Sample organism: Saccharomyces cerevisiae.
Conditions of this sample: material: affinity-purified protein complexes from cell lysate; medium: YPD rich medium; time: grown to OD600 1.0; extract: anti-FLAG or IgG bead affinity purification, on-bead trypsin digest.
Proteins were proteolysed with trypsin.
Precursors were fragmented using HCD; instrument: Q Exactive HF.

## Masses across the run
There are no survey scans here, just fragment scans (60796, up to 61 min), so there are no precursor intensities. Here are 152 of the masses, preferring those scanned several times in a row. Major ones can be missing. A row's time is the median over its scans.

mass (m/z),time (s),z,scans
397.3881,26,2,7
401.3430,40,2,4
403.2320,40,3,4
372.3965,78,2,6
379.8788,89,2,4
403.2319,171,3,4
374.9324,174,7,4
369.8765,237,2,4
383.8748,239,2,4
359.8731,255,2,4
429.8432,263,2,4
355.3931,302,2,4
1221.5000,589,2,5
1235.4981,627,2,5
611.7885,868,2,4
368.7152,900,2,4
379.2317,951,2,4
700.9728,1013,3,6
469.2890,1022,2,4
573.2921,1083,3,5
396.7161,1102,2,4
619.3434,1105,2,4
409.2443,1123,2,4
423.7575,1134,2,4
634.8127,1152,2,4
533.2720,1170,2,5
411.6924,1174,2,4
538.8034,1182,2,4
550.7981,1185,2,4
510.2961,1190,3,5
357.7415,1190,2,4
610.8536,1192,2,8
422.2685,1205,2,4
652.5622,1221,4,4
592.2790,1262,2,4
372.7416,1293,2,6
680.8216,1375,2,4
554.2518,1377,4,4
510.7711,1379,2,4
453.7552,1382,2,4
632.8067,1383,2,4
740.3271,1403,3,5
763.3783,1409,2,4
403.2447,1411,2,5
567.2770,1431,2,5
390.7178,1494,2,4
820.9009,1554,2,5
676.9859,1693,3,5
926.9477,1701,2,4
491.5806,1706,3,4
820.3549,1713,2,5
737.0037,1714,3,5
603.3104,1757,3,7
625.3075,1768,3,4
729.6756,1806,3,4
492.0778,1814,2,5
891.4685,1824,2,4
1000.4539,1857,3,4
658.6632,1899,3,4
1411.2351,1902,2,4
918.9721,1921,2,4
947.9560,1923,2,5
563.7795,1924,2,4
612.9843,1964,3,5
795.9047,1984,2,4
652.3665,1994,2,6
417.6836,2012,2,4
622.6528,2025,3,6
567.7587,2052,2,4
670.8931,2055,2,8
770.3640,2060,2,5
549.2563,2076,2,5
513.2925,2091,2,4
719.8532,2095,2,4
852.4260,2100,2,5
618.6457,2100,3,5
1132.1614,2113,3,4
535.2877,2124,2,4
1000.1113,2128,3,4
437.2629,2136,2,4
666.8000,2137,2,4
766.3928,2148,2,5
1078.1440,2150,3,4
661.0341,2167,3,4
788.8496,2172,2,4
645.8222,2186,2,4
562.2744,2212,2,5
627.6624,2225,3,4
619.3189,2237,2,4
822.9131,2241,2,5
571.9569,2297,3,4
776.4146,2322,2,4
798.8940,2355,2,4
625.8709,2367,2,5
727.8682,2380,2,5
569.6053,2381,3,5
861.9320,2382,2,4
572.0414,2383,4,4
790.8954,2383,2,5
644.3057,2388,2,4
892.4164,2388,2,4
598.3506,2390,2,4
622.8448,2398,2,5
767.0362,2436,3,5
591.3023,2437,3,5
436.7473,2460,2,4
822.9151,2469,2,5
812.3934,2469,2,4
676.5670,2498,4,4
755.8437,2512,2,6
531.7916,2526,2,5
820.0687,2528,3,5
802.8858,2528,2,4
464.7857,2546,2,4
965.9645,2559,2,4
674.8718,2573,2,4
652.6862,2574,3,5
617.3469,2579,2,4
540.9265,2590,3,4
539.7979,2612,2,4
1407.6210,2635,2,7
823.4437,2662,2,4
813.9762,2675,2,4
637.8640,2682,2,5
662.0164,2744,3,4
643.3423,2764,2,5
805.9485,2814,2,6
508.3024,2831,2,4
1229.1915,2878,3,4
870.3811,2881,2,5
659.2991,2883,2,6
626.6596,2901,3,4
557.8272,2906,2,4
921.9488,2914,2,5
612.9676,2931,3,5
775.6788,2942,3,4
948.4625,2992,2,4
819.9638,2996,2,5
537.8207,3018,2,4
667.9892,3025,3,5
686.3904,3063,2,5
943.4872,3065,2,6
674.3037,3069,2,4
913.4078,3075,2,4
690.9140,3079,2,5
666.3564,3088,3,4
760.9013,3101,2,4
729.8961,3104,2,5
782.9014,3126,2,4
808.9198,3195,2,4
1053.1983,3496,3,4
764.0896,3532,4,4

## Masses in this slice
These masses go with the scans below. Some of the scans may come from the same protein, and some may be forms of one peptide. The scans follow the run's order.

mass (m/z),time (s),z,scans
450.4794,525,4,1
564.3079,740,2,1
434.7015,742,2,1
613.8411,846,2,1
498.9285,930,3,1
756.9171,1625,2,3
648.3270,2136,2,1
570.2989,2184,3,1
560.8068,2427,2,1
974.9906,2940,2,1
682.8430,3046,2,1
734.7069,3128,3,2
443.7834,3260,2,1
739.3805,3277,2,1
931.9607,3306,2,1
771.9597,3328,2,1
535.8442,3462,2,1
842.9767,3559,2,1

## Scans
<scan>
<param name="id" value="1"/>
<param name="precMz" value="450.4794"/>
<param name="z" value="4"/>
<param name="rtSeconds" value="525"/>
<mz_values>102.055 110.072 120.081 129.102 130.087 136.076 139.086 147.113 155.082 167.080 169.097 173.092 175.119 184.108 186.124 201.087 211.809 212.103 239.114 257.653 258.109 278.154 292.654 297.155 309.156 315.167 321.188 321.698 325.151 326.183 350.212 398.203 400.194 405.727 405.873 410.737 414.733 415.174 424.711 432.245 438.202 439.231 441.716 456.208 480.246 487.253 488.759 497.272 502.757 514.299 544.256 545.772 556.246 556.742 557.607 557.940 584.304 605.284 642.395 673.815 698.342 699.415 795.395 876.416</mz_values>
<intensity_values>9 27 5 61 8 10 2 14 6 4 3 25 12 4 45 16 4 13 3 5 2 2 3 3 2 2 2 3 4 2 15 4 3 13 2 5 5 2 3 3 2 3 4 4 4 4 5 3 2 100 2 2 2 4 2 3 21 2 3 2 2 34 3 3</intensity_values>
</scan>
Fragment matches:
ion	m/z
y(1)-H2O	129.102
imm H	110.072
y(5)	584.304
y(1)	147.113
imm Y	136.076
imm E	102.055
y(1)-NH3	130.087
y(4)	487.253
y(7)^2	398.203
y(7)	795.395
y(5)^2	292.654
y(15)^3 M+1	557.940
b(9)^2	502.757
y(11)^2	605.284
y(15)^3	557.607
y(12)^2	673.815
b(11)^3	405.873
y(6)	698.342
What it could be:
#1 KPNLHGYGHPNPPNEK - 99%
From: Casein kinase I homolog 2 (YCK2, P23292) (or a close relative)

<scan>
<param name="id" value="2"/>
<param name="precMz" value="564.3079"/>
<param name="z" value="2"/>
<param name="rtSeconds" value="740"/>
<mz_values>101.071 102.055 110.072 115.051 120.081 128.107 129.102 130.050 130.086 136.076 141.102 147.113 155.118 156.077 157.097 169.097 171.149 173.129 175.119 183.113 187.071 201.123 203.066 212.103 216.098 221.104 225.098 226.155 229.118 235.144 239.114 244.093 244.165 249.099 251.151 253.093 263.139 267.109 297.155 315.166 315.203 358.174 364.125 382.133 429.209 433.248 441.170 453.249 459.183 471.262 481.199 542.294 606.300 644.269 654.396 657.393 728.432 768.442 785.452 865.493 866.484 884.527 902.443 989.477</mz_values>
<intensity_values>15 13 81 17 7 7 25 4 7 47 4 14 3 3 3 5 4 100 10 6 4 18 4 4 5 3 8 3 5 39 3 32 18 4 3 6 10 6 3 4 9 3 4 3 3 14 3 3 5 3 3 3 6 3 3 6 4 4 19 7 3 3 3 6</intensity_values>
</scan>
Fragment matches:
ion	m/z
b(3)	244.093
y(1)-H2O	129.102
y(9)	785.452
y(2)	244.165
b(2)	115.051
y(1)	147.113
imm E	102.055
y(3)	315.203
y(1)-NH3	130.086
y(7)	657.393
a(3)	216.098
y(8)	728.432
y(10)	884.527
y(2)-H2O	226.155
What it could be:
#1 GGEVGASAALAPK - 99%
From: Large ribosomal subunit protein uL11A (RPL12A, P0CX53)

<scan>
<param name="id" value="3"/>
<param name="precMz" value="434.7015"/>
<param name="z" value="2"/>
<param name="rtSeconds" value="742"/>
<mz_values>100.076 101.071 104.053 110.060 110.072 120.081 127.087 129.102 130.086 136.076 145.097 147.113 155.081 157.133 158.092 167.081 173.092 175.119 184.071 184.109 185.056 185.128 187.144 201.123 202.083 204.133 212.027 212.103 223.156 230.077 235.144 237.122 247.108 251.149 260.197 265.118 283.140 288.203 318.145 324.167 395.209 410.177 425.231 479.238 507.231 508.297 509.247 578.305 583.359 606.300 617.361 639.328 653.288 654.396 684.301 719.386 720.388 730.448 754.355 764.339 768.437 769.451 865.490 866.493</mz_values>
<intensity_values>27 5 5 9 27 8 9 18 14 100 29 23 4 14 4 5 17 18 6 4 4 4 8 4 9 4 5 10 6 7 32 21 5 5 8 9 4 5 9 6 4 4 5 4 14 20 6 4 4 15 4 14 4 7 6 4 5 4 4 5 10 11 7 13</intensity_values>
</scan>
Fragment matches:
ion	m/z
imm Y	136.076
y(1)	175.119
y(5)	639.328
a(2)	202.083
b(2)	230.077
imm M	104.053
y(2)	288.203
y(6)	754.355
y(1)-NH3	158.092
What it could be:
#1 NDMGYIR - 99%
From: ADP-ribosylation factor-binding protein GGA2 (GGA2, P38817)

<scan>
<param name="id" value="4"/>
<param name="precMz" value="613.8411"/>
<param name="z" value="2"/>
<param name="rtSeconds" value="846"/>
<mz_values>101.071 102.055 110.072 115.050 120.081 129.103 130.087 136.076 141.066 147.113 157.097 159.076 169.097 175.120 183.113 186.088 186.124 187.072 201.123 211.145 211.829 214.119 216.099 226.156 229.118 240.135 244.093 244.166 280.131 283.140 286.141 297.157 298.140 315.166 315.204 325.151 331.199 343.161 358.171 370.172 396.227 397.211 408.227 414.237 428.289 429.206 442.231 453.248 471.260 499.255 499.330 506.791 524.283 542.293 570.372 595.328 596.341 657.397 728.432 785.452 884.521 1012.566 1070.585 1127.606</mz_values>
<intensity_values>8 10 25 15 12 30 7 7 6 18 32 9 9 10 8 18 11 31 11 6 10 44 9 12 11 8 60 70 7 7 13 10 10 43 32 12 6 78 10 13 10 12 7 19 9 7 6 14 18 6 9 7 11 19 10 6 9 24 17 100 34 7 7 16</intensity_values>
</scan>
Against scan 2, this peptide measures about 99.07 Da heavier. Recurring here: scan 2's y(1), y(2), y(3), y(7), y(8), y(9) and y(10). Shifted by that mass: that scan's b(2) to 214.119 (b(3) here), b(3) to 343.161 (b(4) here).
Fragment matches:
ion	m/z
y(9)	785.452
b(4)	343.161
y(2)	244.166
internal GGE	244.093
b(3)	214.119
a(4)	315.166
y(10)	884.521
y(3)	315.204
b(2)	157.097
internal GE	187.072
a(2)	129.103
y(7)	657.397
a(5)	414.237
a(6)	471.260
y(1)	147.113
y(8)	728.432
y(13)	1127.606
internal GG	115.050
internal GEV	286.141
y(2)-H2O	226.156
b(4)-H2O	325.151
internal EV	229.118
internal EV-CO	201.123
a(3)	186.124
imm E	102.055
internal AP	169.097
internal GAS	216.099
y(4)	428.289
internal AS	159.076
y(1)-NH3	130.087
y(12)	1070.585
b(5)	442.231
b(6)	499.255
internal AS-H2O	141.066
What it could be:
#1 VGGEVGASAALAPK - 99%
From: Large ribosomal subunit protein uL11A (RPL12A, P0CX53)

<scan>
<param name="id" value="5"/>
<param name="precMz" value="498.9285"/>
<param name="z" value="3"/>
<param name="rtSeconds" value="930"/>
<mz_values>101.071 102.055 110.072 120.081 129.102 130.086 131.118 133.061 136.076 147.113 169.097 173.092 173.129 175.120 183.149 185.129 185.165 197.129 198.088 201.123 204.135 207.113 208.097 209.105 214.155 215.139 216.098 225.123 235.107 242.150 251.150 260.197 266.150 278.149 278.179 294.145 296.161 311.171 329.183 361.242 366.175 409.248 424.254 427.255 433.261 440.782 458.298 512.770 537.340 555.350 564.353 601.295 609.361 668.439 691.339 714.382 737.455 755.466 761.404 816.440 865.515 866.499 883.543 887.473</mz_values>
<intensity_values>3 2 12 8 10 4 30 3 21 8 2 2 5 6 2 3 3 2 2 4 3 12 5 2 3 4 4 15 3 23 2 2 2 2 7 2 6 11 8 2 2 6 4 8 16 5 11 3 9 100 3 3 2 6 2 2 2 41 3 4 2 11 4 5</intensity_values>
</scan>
Fragment matches:
ion	m/z
imm Y	136.076
b(2)-H2O	225.123
imm H	110.072
y(1)	175.120
y(7)	887.473
y(6)	816.440
a(2)	215.139
y(8)^2	512.770
y(4)	564.353
y(11)^2	691.339
imm E	102.055
What it could be:
#1 IEDLHAHDLIYR - 75%
#2 other - 25%
From: Casein kinase I homolog 2 (YCK2, P23292) (or a close relative), if the peptide is right

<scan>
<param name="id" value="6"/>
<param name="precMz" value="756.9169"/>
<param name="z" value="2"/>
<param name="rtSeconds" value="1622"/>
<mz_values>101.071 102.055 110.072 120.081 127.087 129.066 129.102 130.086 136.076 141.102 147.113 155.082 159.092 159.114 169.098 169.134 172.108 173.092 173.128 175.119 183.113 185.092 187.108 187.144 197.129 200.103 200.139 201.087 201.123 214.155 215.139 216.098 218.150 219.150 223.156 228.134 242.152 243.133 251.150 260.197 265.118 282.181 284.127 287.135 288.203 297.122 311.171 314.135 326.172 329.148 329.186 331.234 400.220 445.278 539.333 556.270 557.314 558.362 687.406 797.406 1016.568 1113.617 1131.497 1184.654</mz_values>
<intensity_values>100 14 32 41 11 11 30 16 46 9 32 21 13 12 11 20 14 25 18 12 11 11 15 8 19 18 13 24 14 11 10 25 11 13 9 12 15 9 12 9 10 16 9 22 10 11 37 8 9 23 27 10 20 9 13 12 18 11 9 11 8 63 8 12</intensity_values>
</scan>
Fragment matches:
ion	m/z
imm Q	101.071
y(10)	1113.617
b(3)-H2O	311.171
y(1)	147.113
y(1)-H2O	129.102
b(3)	329.186
internal SQA	287.135
b(4)	400.220
y(10)^2	557.314
a(2)	173.128
y(1)-NH3	130.086
b(2)	201.123
imm E	102.055
y(2)-H2O	200.139
y(11)	1184.654
y(5)	558.362
b(2)-H2O	183.113
y(2)	218.150
y(4)	445.278
y(6)	687.406
internal PSE	314.135
y(9)	1016.568
What it could be:
#1 LSQAPSELELQVAK - 99%
From: Small ribosomal subunit protein eS7B (RPS7B, P48164)

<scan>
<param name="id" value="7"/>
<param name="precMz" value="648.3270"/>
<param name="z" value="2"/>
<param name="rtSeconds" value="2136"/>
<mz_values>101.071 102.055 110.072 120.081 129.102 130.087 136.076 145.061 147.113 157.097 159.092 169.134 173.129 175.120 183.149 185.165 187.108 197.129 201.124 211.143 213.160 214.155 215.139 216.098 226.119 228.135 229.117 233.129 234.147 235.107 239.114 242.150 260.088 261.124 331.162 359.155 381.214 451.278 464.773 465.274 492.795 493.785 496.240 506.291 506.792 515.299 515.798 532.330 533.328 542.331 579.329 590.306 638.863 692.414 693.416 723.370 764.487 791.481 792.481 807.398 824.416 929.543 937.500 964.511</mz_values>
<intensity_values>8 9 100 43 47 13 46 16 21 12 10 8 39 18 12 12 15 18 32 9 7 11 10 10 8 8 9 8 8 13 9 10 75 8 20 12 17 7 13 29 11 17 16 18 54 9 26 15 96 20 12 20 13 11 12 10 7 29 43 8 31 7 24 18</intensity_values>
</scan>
Fragment matches:
ion	m/z
b(3)	260.088
y(1)-H2O	129.102
imm F	120.081
y(7)	824.416
y(8)	937.500
y(1)	147.113
a(4)	331.162
y(3)	381.214
y(4)	496.240
b(2)	145.061
y(1)-NH3	130.087
b(4)	359.155
y(6)	723.370
y(2)	234.147
What it could be:
#1 SGDVLTNIDFSK - 99%
From: Translation initiation factor eIF2B subunit epsilon (GCD6, P32501)

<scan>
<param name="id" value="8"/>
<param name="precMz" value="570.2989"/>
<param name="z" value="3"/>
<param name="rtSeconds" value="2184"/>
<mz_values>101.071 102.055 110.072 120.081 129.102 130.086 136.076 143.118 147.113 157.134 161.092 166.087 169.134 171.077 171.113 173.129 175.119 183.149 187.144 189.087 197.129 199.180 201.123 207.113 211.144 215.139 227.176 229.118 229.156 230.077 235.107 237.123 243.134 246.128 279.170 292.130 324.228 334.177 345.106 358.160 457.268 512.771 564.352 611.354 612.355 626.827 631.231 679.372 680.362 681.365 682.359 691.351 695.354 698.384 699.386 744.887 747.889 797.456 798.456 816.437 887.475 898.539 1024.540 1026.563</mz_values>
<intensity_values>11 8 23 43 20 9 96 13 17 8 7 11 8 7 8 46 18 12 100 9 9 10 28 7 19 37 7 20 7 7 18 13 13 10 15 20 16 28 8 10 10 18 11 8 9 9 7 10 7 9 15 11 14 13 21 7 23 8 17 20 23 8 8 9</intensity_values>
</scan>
Fragment matches:
ion	m/z
a(2)	187.144
imm Y	136.076
b(2)	215.139
y(7)	887.475
imm H	110.072
y(12)^2	747.889
y(6)	816.437
y(1)	175.119
y(8)^2	512.771
y(4)	564.352
y(11)^2	691.351
b(4)	457.268
y(5)	679.372
internal IED	358.160
y(10)^2	626.827
b(2)-H2O	197.129
y(8)	1024.540
imm E	102.055
What it could be:
#1 TLIEDLHAHDLIYR - 90%
From: Casein kinase I homolog 2 (YCK2, P23292) (or a close relative)

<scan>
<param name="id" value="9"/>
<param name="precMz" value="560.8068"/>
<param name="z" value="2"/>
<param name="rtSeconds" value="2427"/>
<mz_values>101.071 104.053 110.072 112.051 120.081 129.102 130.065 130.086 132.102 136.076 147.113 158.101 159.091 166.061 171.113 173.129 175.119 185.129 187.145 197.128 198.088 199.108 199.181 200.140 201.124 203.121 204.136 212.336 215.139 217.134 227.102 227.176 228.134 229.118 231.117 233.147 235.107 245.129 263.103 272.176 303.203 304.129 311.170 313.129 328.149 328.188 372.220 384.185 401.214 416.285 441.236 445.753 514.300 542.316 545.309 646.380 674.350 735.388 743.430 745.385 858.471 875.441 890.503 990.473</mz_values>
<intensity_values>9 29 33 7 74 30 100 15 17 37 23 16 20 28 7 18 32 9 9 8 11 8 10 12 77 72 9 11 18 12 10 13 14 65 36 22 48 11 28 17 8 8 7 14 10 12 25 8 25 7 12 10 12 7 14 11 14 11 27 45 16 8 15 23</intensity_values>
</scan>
Fragment matches:
ion	m/z
imm F	120.081
a(2)	203.121
b(2)	231.117
y(1)-H2O	129.102
imm M	104.053
y(7)	743.430
y(7)^2	372.220
y(1)	147.113
y(8)	890.503
y(1)-NH3	130.086
internal PTEI	441.236
y(6)	646.380
y(8)^2	445.753
internal PTE	328.149
y(2)	204.136
y(3)	303.203
y(4)	416.285
What it could be:
#1 MVFPTEIVGK - 99%
From: Small ribosomal subunit protein eS7B (RPS7B, P48164)

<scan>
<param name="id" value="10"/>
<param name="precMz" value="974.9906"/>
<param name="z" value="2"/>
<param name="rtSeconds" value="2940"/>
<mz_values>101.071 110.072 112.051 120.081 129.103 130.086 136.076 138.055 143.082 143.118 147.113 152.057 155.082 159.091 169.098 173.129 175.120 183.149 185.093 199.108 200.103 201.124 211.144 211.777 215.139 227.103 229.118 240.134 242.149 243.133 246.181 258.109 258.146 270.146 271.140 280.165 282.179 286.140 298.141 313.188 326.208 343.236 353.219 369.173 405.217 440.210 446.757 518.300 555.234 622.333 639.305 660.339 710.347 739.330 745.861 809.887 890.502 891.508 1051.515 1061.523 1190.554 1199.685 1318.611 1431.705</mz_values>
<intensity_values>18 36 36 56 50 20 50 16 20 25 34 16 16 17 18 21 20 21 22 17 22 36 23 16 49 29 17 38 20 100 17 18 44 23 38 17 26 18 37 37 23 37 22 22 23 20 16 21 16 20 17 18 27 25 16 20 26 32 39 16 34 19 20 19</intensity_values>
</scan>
Fragment matches:
ion	m/z
imm F	120.081
y(1)-H2O	129.103
b(3)	258.146
b(3)-H2O	240.134
b(2)	201.124
y(1)	147.113
y(10)	1190.554
internal SGIF	405.217
b(4)-H2O	353.219
a(2)	173.129
b(5)	518.300
y(11)	1318.611
y(1)-NH3	130.086
y(12)	1431.705
imm Q	101.071
y(2)	246.181
y(9)	1061.523
What it could be:
#1 LSGIFLQEEENNESIVK - 90%
From: NET1-associated nuclear protein 1 (NAN1, Q02931)

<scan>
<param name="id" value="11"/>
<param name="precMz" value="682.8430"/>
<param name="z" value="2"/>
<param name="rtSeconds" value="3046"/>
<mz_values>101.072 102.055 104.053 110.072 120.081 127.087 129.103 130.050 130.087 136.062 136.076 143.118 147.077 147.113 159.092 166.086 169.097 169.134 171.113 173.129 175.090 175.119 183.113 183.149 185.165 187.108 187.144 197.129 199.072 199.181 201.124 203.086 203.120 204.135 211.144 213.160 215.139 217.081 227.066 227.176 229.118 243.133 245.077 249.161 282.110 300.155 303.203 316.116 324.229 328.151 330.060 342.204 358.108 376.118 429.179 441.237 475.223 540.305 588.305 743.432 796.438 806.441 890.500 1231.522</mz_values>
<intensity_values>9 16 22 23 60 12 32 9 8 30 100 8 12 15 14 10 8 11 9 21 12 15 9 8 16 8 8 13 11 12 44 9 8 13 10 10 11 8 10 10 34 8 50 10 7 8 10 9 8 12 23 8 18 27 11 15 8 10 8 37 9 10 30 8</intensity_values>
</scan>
Compared with scan 9, this peptide measures about 244.07 Da heavier. The peaks in common include scan 9's y(1), y(2), y(3), y(7) and y(8).
Fragment matches:
ion	m/z
imm F	120.081
b(2)	245.077
y(7)	743.432
y(1)-H2O	129.103
y(8)	890.500
b(3)	376.118
imm M	104.053
b(3)-H2O	358.108
a(1)	102.055
internal PTEI	441.237
y(1)	147.113
y(2)	204.135
internal PTE	328.151
b(2)-H2O	227.066
y(3)	303.203
internal PTEIV	540.305
a(2)	217.081
y(1)-NH3	130.087
y(2)-NH3	187.108
internal EIV	342.204
What it could be:
#1 EDMVFPTEIVGK - 99%
From: Small ribosomal subunit protein eS7B (RPS7B, P48164)

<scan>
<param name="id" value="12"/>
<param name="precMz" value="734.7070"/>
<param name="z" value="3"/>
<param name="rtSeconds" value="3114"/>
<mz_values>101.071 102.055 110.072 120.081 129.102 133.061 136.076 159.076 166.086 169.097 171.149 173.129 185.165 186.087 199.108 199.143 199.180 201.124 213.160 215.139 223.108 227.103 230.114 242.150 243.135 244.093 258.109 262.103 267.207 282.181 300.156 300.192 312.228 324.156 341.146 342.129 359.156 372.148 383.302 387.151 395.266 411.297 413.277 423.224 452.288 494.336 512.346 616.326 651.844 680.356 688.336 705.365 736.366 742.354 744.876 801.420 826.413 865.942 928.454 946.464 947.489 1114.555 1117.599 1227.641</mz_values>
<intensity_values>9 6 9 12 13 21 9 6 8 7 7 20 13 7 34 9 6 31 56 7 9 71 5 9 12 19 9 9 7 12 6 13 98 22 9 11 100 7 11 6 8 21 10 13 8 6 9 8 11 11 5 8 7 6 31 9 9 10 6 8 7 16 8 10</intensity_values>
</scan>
Fragment matches:
ion	m/z
y(3)	359.156
b(14)^2	744.876
y(1)	133.061
y(2)-H2O	244.093
b(13)^2	680.356
b(12)^2	651.844
y(3)-NH3	342.129
b(16)^2	865.942
y(3)-H2O	341.146
b(15)^2	801.420
internal AGE	258.109
imm H	110.072
y(2)	262.103
b(11)^2	616.326
b(10)	1117.599
b(6)	705.365
b(14)-NH3^2	736.366
b(8)	947.489
imm E	102.055
internal IEG	300.156
b(6)-NH3	688.336
What it could be:
#1 KNPHDIIEGINAGEIEIPEN - 99%
From: Large ribosomal subunit protein uL11A (RPL12A, P0CX53)

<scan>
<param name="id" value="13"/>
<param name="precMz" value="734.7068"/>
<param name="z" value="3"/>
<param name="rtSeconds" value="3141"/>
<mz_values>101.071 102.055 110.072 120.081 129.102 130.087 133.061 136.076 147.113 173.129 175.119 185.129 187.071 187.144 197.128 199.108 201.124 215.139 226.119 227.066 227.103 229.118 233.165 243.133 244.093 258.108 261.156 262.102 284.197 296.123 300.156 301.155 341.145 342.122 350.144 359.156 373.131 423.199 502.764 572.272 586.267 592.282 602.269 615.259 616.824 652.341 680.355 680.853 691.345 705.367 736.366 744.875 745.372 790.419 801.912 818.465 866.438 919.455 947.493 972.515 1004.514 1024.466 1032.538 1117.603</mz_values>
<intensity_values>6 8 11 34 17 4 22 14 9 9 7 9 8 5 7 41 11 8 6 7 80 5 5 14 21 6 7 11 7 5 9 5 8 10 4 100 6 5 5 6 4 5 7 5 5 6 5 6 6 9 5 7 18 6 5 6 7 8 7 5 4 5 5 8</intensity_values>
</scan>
The same precursor as scan 12 and at about the same time. Shared peaks include scan 12's b(6), b(8), b(10), b(13)^2, b(14)^2, y(1), y(2) and y(3).
Fragment matches:
ion	m/z
y(3)	359.156
y(1)	133.061
y(2)-H2O	244.093
imm H	110.072
y(2)	262.102
internal IEG	300.156
b(6)	705.367
y(3)-H2O	341.145
b(10)	1117.603
imm E	102.055
b(14)^2	744.875
b(8)	947.493
b(13)^2 M+1	680.853
b(2)-NH3	226.119
internal AGE	258.108
b(5)	592.282
b(9)^2	502.764
b(14)-NH3^2	736.366
b(13)^2	680.355
internal PHD	350.144
b(9)	1004.514
What it could be:
#1 KNPHDIIEGINAGEIEIPEN - 99%
From: Large ribosomal subunit protein uL11A (RPL12A, P0CX53)

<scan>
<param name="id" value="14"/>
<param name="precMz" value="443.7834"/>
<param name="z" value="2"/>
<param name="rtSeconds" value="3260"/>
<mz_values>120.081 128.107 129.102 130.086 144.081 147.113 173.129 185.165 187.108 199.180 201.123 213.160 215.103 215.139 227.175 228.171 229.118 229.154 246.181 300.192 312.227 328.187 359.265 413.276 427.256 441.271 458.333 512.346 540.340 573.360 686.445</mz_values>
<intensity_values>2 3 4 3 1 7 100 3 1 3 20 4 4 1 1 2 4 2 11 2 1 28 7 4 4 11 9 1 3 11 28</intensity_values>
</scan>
Fragment matches:
ion	m/z
a(2)	173.129
internal LDV	328.187
y(6)	686.445
b(2)	201.123
y(2)	246.181
internal LLDV	441.271
y(5)	573.360
y(4)	458.333
y(1)	147.113
y(3)	359.265
internal VL	213.160
internal DVLV	427.256
internal DV	215.103
y(1)-H2O	129.102
internal LD	229.118
y(1)-NH3	130.086
internal VL-CO	185.165
internal LL-CO	199.180
y(2)-NH3	229.154
y(2)-H2O	228.171
internal DV-CO	187.108
internal VLV	312.227
internal LL	227.175
What it could be:
#1 SLLDVLVK - 99%
From: ADP-ribosylation factor-binding protein GGA2 (GGA2, P38817) (or a close relative)

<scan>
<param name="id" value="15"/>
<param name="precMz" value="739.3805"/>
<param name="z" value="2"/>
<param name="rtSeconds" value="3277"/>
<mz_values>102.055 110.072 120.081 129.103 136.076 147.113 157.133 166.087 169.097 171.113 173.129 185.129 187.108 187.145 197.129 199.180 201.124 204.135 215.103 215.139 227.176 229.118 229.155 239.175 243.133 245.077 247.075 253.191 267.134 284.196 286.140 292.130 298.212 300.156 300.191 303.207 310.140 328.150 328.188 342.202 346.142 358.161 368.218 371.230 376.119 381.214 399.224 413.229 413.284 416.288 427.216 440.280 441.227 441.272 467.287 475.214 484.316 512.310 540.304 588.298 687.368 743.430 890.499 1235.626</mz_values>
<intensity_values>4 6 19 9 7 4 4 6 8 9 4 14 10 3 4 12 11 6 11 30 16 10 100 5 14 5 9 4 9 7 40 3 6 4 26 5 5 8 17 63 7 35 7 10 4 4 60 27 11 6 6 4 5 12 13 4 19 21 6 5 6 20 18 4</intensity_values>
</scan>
Against scan 11, the neutral mass is about 113.08 Da heavier. Recurring here: that scan's y(1), y(2), y(3), y(7) and y(8). Moved by the same mass: scan 11's b(2) to 358.161 (b(3) here).
Fragment matches:
ion	m/z
internal EIV	342.202
internal EIVG	399.224
b(3)	358.161
a(2)	215.139
y(7)	743.430
imm F	120.081
y(8)	890.499
b(2)	243.133
y(2)-NH3	187.108
y(1)-H2O	129.103
internal PTE	328.150
internal DMV	346.142
y(4)	416.288
y(2)	204.135
internal PTEIV	540.304
internal PTE-H2O	310.140
y(3)	303.207
internal EDM	376.119
y(1)	147.113
y(11)	1235.626
imm E	102.055
What it could be:
#1 LEDMVFPTEIVGK - 99%
From: Small ribosomal subunit protein eS7B (RPS7B, P48164)

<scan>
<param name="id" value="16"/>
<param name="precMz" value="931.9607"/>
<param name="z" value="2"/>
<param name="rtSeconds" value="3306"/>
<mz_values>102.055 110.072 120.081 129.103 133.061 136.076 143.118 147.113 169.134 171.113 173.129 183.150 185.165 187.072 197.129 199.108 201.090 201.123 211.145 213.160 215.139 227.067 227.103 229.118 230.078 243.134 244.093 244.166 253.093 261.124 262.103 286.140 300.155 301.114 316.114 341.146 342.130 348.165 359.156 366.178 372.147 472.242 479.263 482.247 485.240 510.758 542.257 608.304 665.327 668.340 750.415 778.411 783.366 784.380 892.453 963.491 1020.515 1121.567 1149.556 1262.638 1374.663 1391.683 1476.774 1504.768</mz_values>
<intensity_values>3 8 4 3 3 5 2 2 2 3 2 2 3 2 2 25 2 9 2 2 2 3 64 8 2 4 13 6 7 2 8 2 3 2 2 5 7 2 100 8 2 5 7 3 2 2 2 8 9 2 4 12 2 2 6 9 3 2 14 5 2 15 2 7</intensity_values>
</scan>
Compared with scan 13, this peptide measures about 339.19 Da lighter. Shared peaks include that scan's y(1), y(2) and y(3). Moved by the same mass: scan 13's b(5) to 253.093 (b(2) here), b(6) to 366.178 (b(3) here), b(8) to 608.304 (b(5) here), b(9) to 665.327 (b(6) here), b(10) to 778.411 (b(7) here).
Fragment matches:
ion	m/z
y(3)	359.156
internal PE	227.103
internal PE-CO	199.108
b(13)	1391.683
b(11)	1149.556
y(2)-H2O	244.093
b(7)	778.411
internal DI-CO	201.123
b(6)	665.327
b(9)	963.491
y(2)	262.103
b(5)	608.304
internal DI	229.118
b(3)	366.178
imm H	110.072
y(3)-NH3	342.130
b(14)	1504.768
b(2)	253.093
b(4)	479.263
b(8)	892.453
b(12)	1262.638
y(4)	472.242
y(3)-H2O	341.146
internal IE	243.134
a(7)	750.415
imm E	102.055
b(10)	1020.515
b(9)^2	482.247
internal IEG	300.155
internal GI	171.113
y(1)	133.061
internal IP	211.145
b(3)-H2O	348.165
internal GI-CO	143.118
internal IP-CO	183.150
b(13)-NH3	1374.663
internal IE-CO	215.139
internal EG	187.072
a(14)	1476.774
a(11)	1121.567
b(10)^2	510.758
What it could be:
#1 HDIIEGINAGEIEIPEN - 99%
From: Large ribosomal subunit protein uL11A (RPL12A, P0CX53)

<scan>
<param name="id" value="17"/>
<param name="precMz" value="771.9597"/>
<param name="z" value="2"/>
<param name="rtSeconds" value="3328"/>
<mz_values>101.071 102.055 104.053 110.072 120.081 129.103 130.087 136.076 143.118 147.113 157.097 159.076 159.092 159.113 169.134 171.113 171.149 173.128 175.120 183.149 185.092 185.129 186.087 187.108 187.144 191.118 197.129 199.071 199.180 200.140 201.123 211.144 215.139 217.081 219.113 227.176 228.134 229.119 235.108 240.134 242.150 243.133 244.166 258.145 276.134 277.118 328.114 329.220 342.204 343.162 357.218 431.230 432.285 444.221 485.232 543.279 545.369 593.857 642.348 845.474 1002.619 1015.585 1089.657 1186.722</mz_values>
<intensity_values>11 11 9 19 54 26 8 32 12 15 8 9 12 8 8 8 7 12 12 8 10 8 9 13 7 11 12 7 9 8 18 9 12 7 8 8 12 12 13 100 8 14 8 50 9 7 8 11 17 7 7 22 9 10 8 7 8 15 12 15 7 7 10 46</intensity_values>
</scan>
Fragment matches:
ion	m/z
b(3)-H2O	240.134
b(3)	258.145
y(12)	1186.722
y(1)-H2O	129.103
y(1)	147.113
y(12)^2	593.857
a(4)	329.220
y(11)	1089.657
b(2)	159.076
y(4)	432.285
y(5)	545.369
y(1)-NH3	130.087
b(4)	357.218
internal PSAS	343.162
internal PSASSL	543.279
y(10)	1002.619
What it could be:
#1 ASVVPSASSLVITALK - 99%
From: Large ribosomal subunit protein uL11A (RPL12A, P0CX53)

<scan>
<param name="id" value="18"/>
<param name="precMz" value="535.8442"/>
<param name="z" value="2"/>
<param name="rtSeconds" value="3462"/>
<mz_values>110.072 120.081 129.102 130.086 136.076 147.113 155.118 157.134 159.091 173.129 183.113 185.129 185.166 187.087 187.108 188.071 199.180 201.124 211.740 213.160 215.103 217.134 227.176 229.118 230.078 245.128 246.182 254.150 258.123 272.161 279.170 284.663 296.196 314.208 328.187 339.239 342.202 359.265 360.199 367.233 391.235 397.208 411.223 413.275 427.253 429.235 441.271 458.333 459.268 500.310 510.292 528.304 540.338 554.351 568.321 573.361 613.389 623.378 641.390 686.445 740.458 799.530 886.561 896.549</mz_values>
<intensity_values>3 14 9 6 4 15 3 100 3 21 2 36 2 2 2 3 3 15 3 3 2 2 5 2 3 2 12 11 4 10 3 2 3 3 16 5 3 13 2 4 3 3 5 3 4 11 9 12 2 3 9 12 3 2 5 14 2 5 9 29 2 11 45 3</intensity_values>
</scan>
Against scan 14, this peptide measures about 184.12 Da heavier. The peaks in common include scan 14's y(1), y(2), y(3), y(4), y(5) and y(6).
Fragment matches:
ion	m/z
a(2)	157.134
y(8)	886.561
b(2)	185.129
y(6)	686.445
internal LS-CO	173.129
internal LDV	328.187
internal LS	201.124
y(1)	147.113
y(5)	573.361
y(3)	359.265
y(2)	246.182
y(4)	458.333
internal SLLD	429.235
b(3)-H2O	254.150
y(7)	799.530
b(3)	272.161
y(1)-H2O	129.102
internal LLDV	441.271
y(1)-NH3	130.086
internal LL	227.176
internal DVLV	427.253
b(4)-H2O	367.233
internal VL	213.160
internal LL-CO	199.180
internal LLD	342.202
internal LSL	314.208
internal LSL-H2O	296.196
internal DV	215.103
internal LD	229.118
internal LS-H2O	183.113
internal VL-CO	185.166
internal DV-CO	187.108
What it could be:
#1 ALSLLDVLVK - 99%
From: ADP-ribosylation factor-binding protein GGA2 (GGA2, P38817) (or a close relative)

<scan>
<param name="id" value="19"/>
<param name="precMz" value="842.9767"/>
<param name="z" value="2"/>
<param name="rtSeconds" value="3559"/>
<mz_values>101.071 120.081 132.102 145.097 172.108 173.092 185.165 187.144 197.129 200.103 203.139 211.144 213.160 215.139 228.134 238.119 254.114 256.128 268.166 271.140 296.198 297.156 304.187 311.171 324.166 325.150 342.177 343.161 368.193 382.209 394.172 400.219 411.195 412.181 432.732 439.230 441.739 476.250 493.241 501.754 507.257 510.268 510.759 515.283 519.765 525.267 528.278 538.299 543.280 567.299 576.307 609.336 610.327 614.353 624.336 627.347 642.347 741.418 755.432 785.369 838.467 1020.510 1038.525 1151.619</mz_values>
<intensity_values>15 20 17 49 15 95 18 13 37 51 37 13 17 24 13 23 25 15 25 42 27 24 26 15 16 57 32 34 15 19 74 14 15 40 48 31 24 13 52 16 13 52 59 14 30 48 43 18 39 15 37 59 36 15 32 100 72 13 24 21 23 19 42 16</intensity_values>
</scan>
Fragment matches:
ion	m/z
b(7)	627.347
b(7)-H2O	609.336
b(4)-NH3	325.150
b(6)-H2O	510.268
b(2)	200.103
b(6)	528.278
b(12)-H2O	1038.525
b(3)	271.140
b(5)-NH3	412.181
internal PSASSL	543.280
y(2)	203.139
internal PSAS	343.161
b(4)	342.177
internal VVP	296.198
y(3)	304.187
b(3)-NH3	254.114
internal PSA-H2O	238.119
y(1)	132.102
b(4)-H2O	324.166
b(5)-H2O	411.195
a(1)	101.071
internal PSA	256.128
a(2)	172.108
What it could be:
#1 QAAASVVPSASSLVITAL - 90%
From: Large ribosomal subunit protein uL11A (RPL12A, P0CX53)

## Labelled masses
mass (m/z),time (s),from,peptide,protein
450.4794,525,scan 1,KPNLHGYGHPNPPNEK,YCK2 (or a close relative)
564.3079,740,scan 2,GGEVGASAALAPK,RPL12A
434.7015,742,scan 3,NDMGYIR,GGA2
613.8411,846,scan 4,VGGEVGASAALAPK,RPL12A
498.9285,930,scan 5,IEDLHAHDLIYR (uncertain),"YCK2 (or a close relative), if the peptide is right"
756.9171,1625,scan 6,LSQAPSELELQVAK,RPS7B
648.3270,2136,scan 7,SGDVLTNIDFSK,GCD6
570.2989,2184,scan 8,TLIEDLHAHDLIYR,YCK2 (or a close relative)
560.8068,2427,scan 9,MVFPTEIVGK,RPS7B
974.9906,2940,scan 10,LSGIFLQEEENNESIVK,NAN1
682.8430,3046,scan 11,EDMVFPTEIVGK,RPS7B
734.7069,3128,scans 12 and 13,KNPHDIIEGINAGEIEIPEN,RPL12A
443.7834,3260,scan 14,SLLDVLVK,GGA2 (or a close relative)
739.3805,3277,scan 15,LEDMVFPTEIVGK,RPS7B
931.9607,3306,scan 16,HDIIEGINAGEIEIPEN,RPL12A
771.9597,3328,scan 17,ASVVPSASSLVITALK,RPL12A
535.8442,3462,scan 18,ALSLLDVLVK,GGA2 (or a close relative)
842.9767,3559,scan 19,QAAASVVPSASSLVITAL,RPL12A

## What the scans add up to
- Scans 1 and 8: 2 peptides of Casein kinase I homolog 2 (YCK2, P23292). These scans cover residues 181-194 and 375-390 of its 546 residues. Each could also come from a close relative. Scan 5 may belong here too.
- Scans 2, 4, 12, 13, 16, 17 and 19: 6 peptides of Large ribosomal subunit protein uL11A (RPL12A, P0CX53). These scans cover residues 18-31, 68-86 and 146-165 of its 165 residues.
- Scans 3, 14 and 18: 3 peptides of ADP-ribosylation factor-binding protein GGA2 (GGA2, P38817). These scans cover residues 83-92 and 149-155 of its 585 residues. 2 of the peptides could also come from a close relative.
- Scans 6, 9, 11 and 15: 4 peptides of Small ribosomal subunit protein eS7B (RPS7B, P48164). These scans cover residues 9-22 and 126-138 of its 190 residues.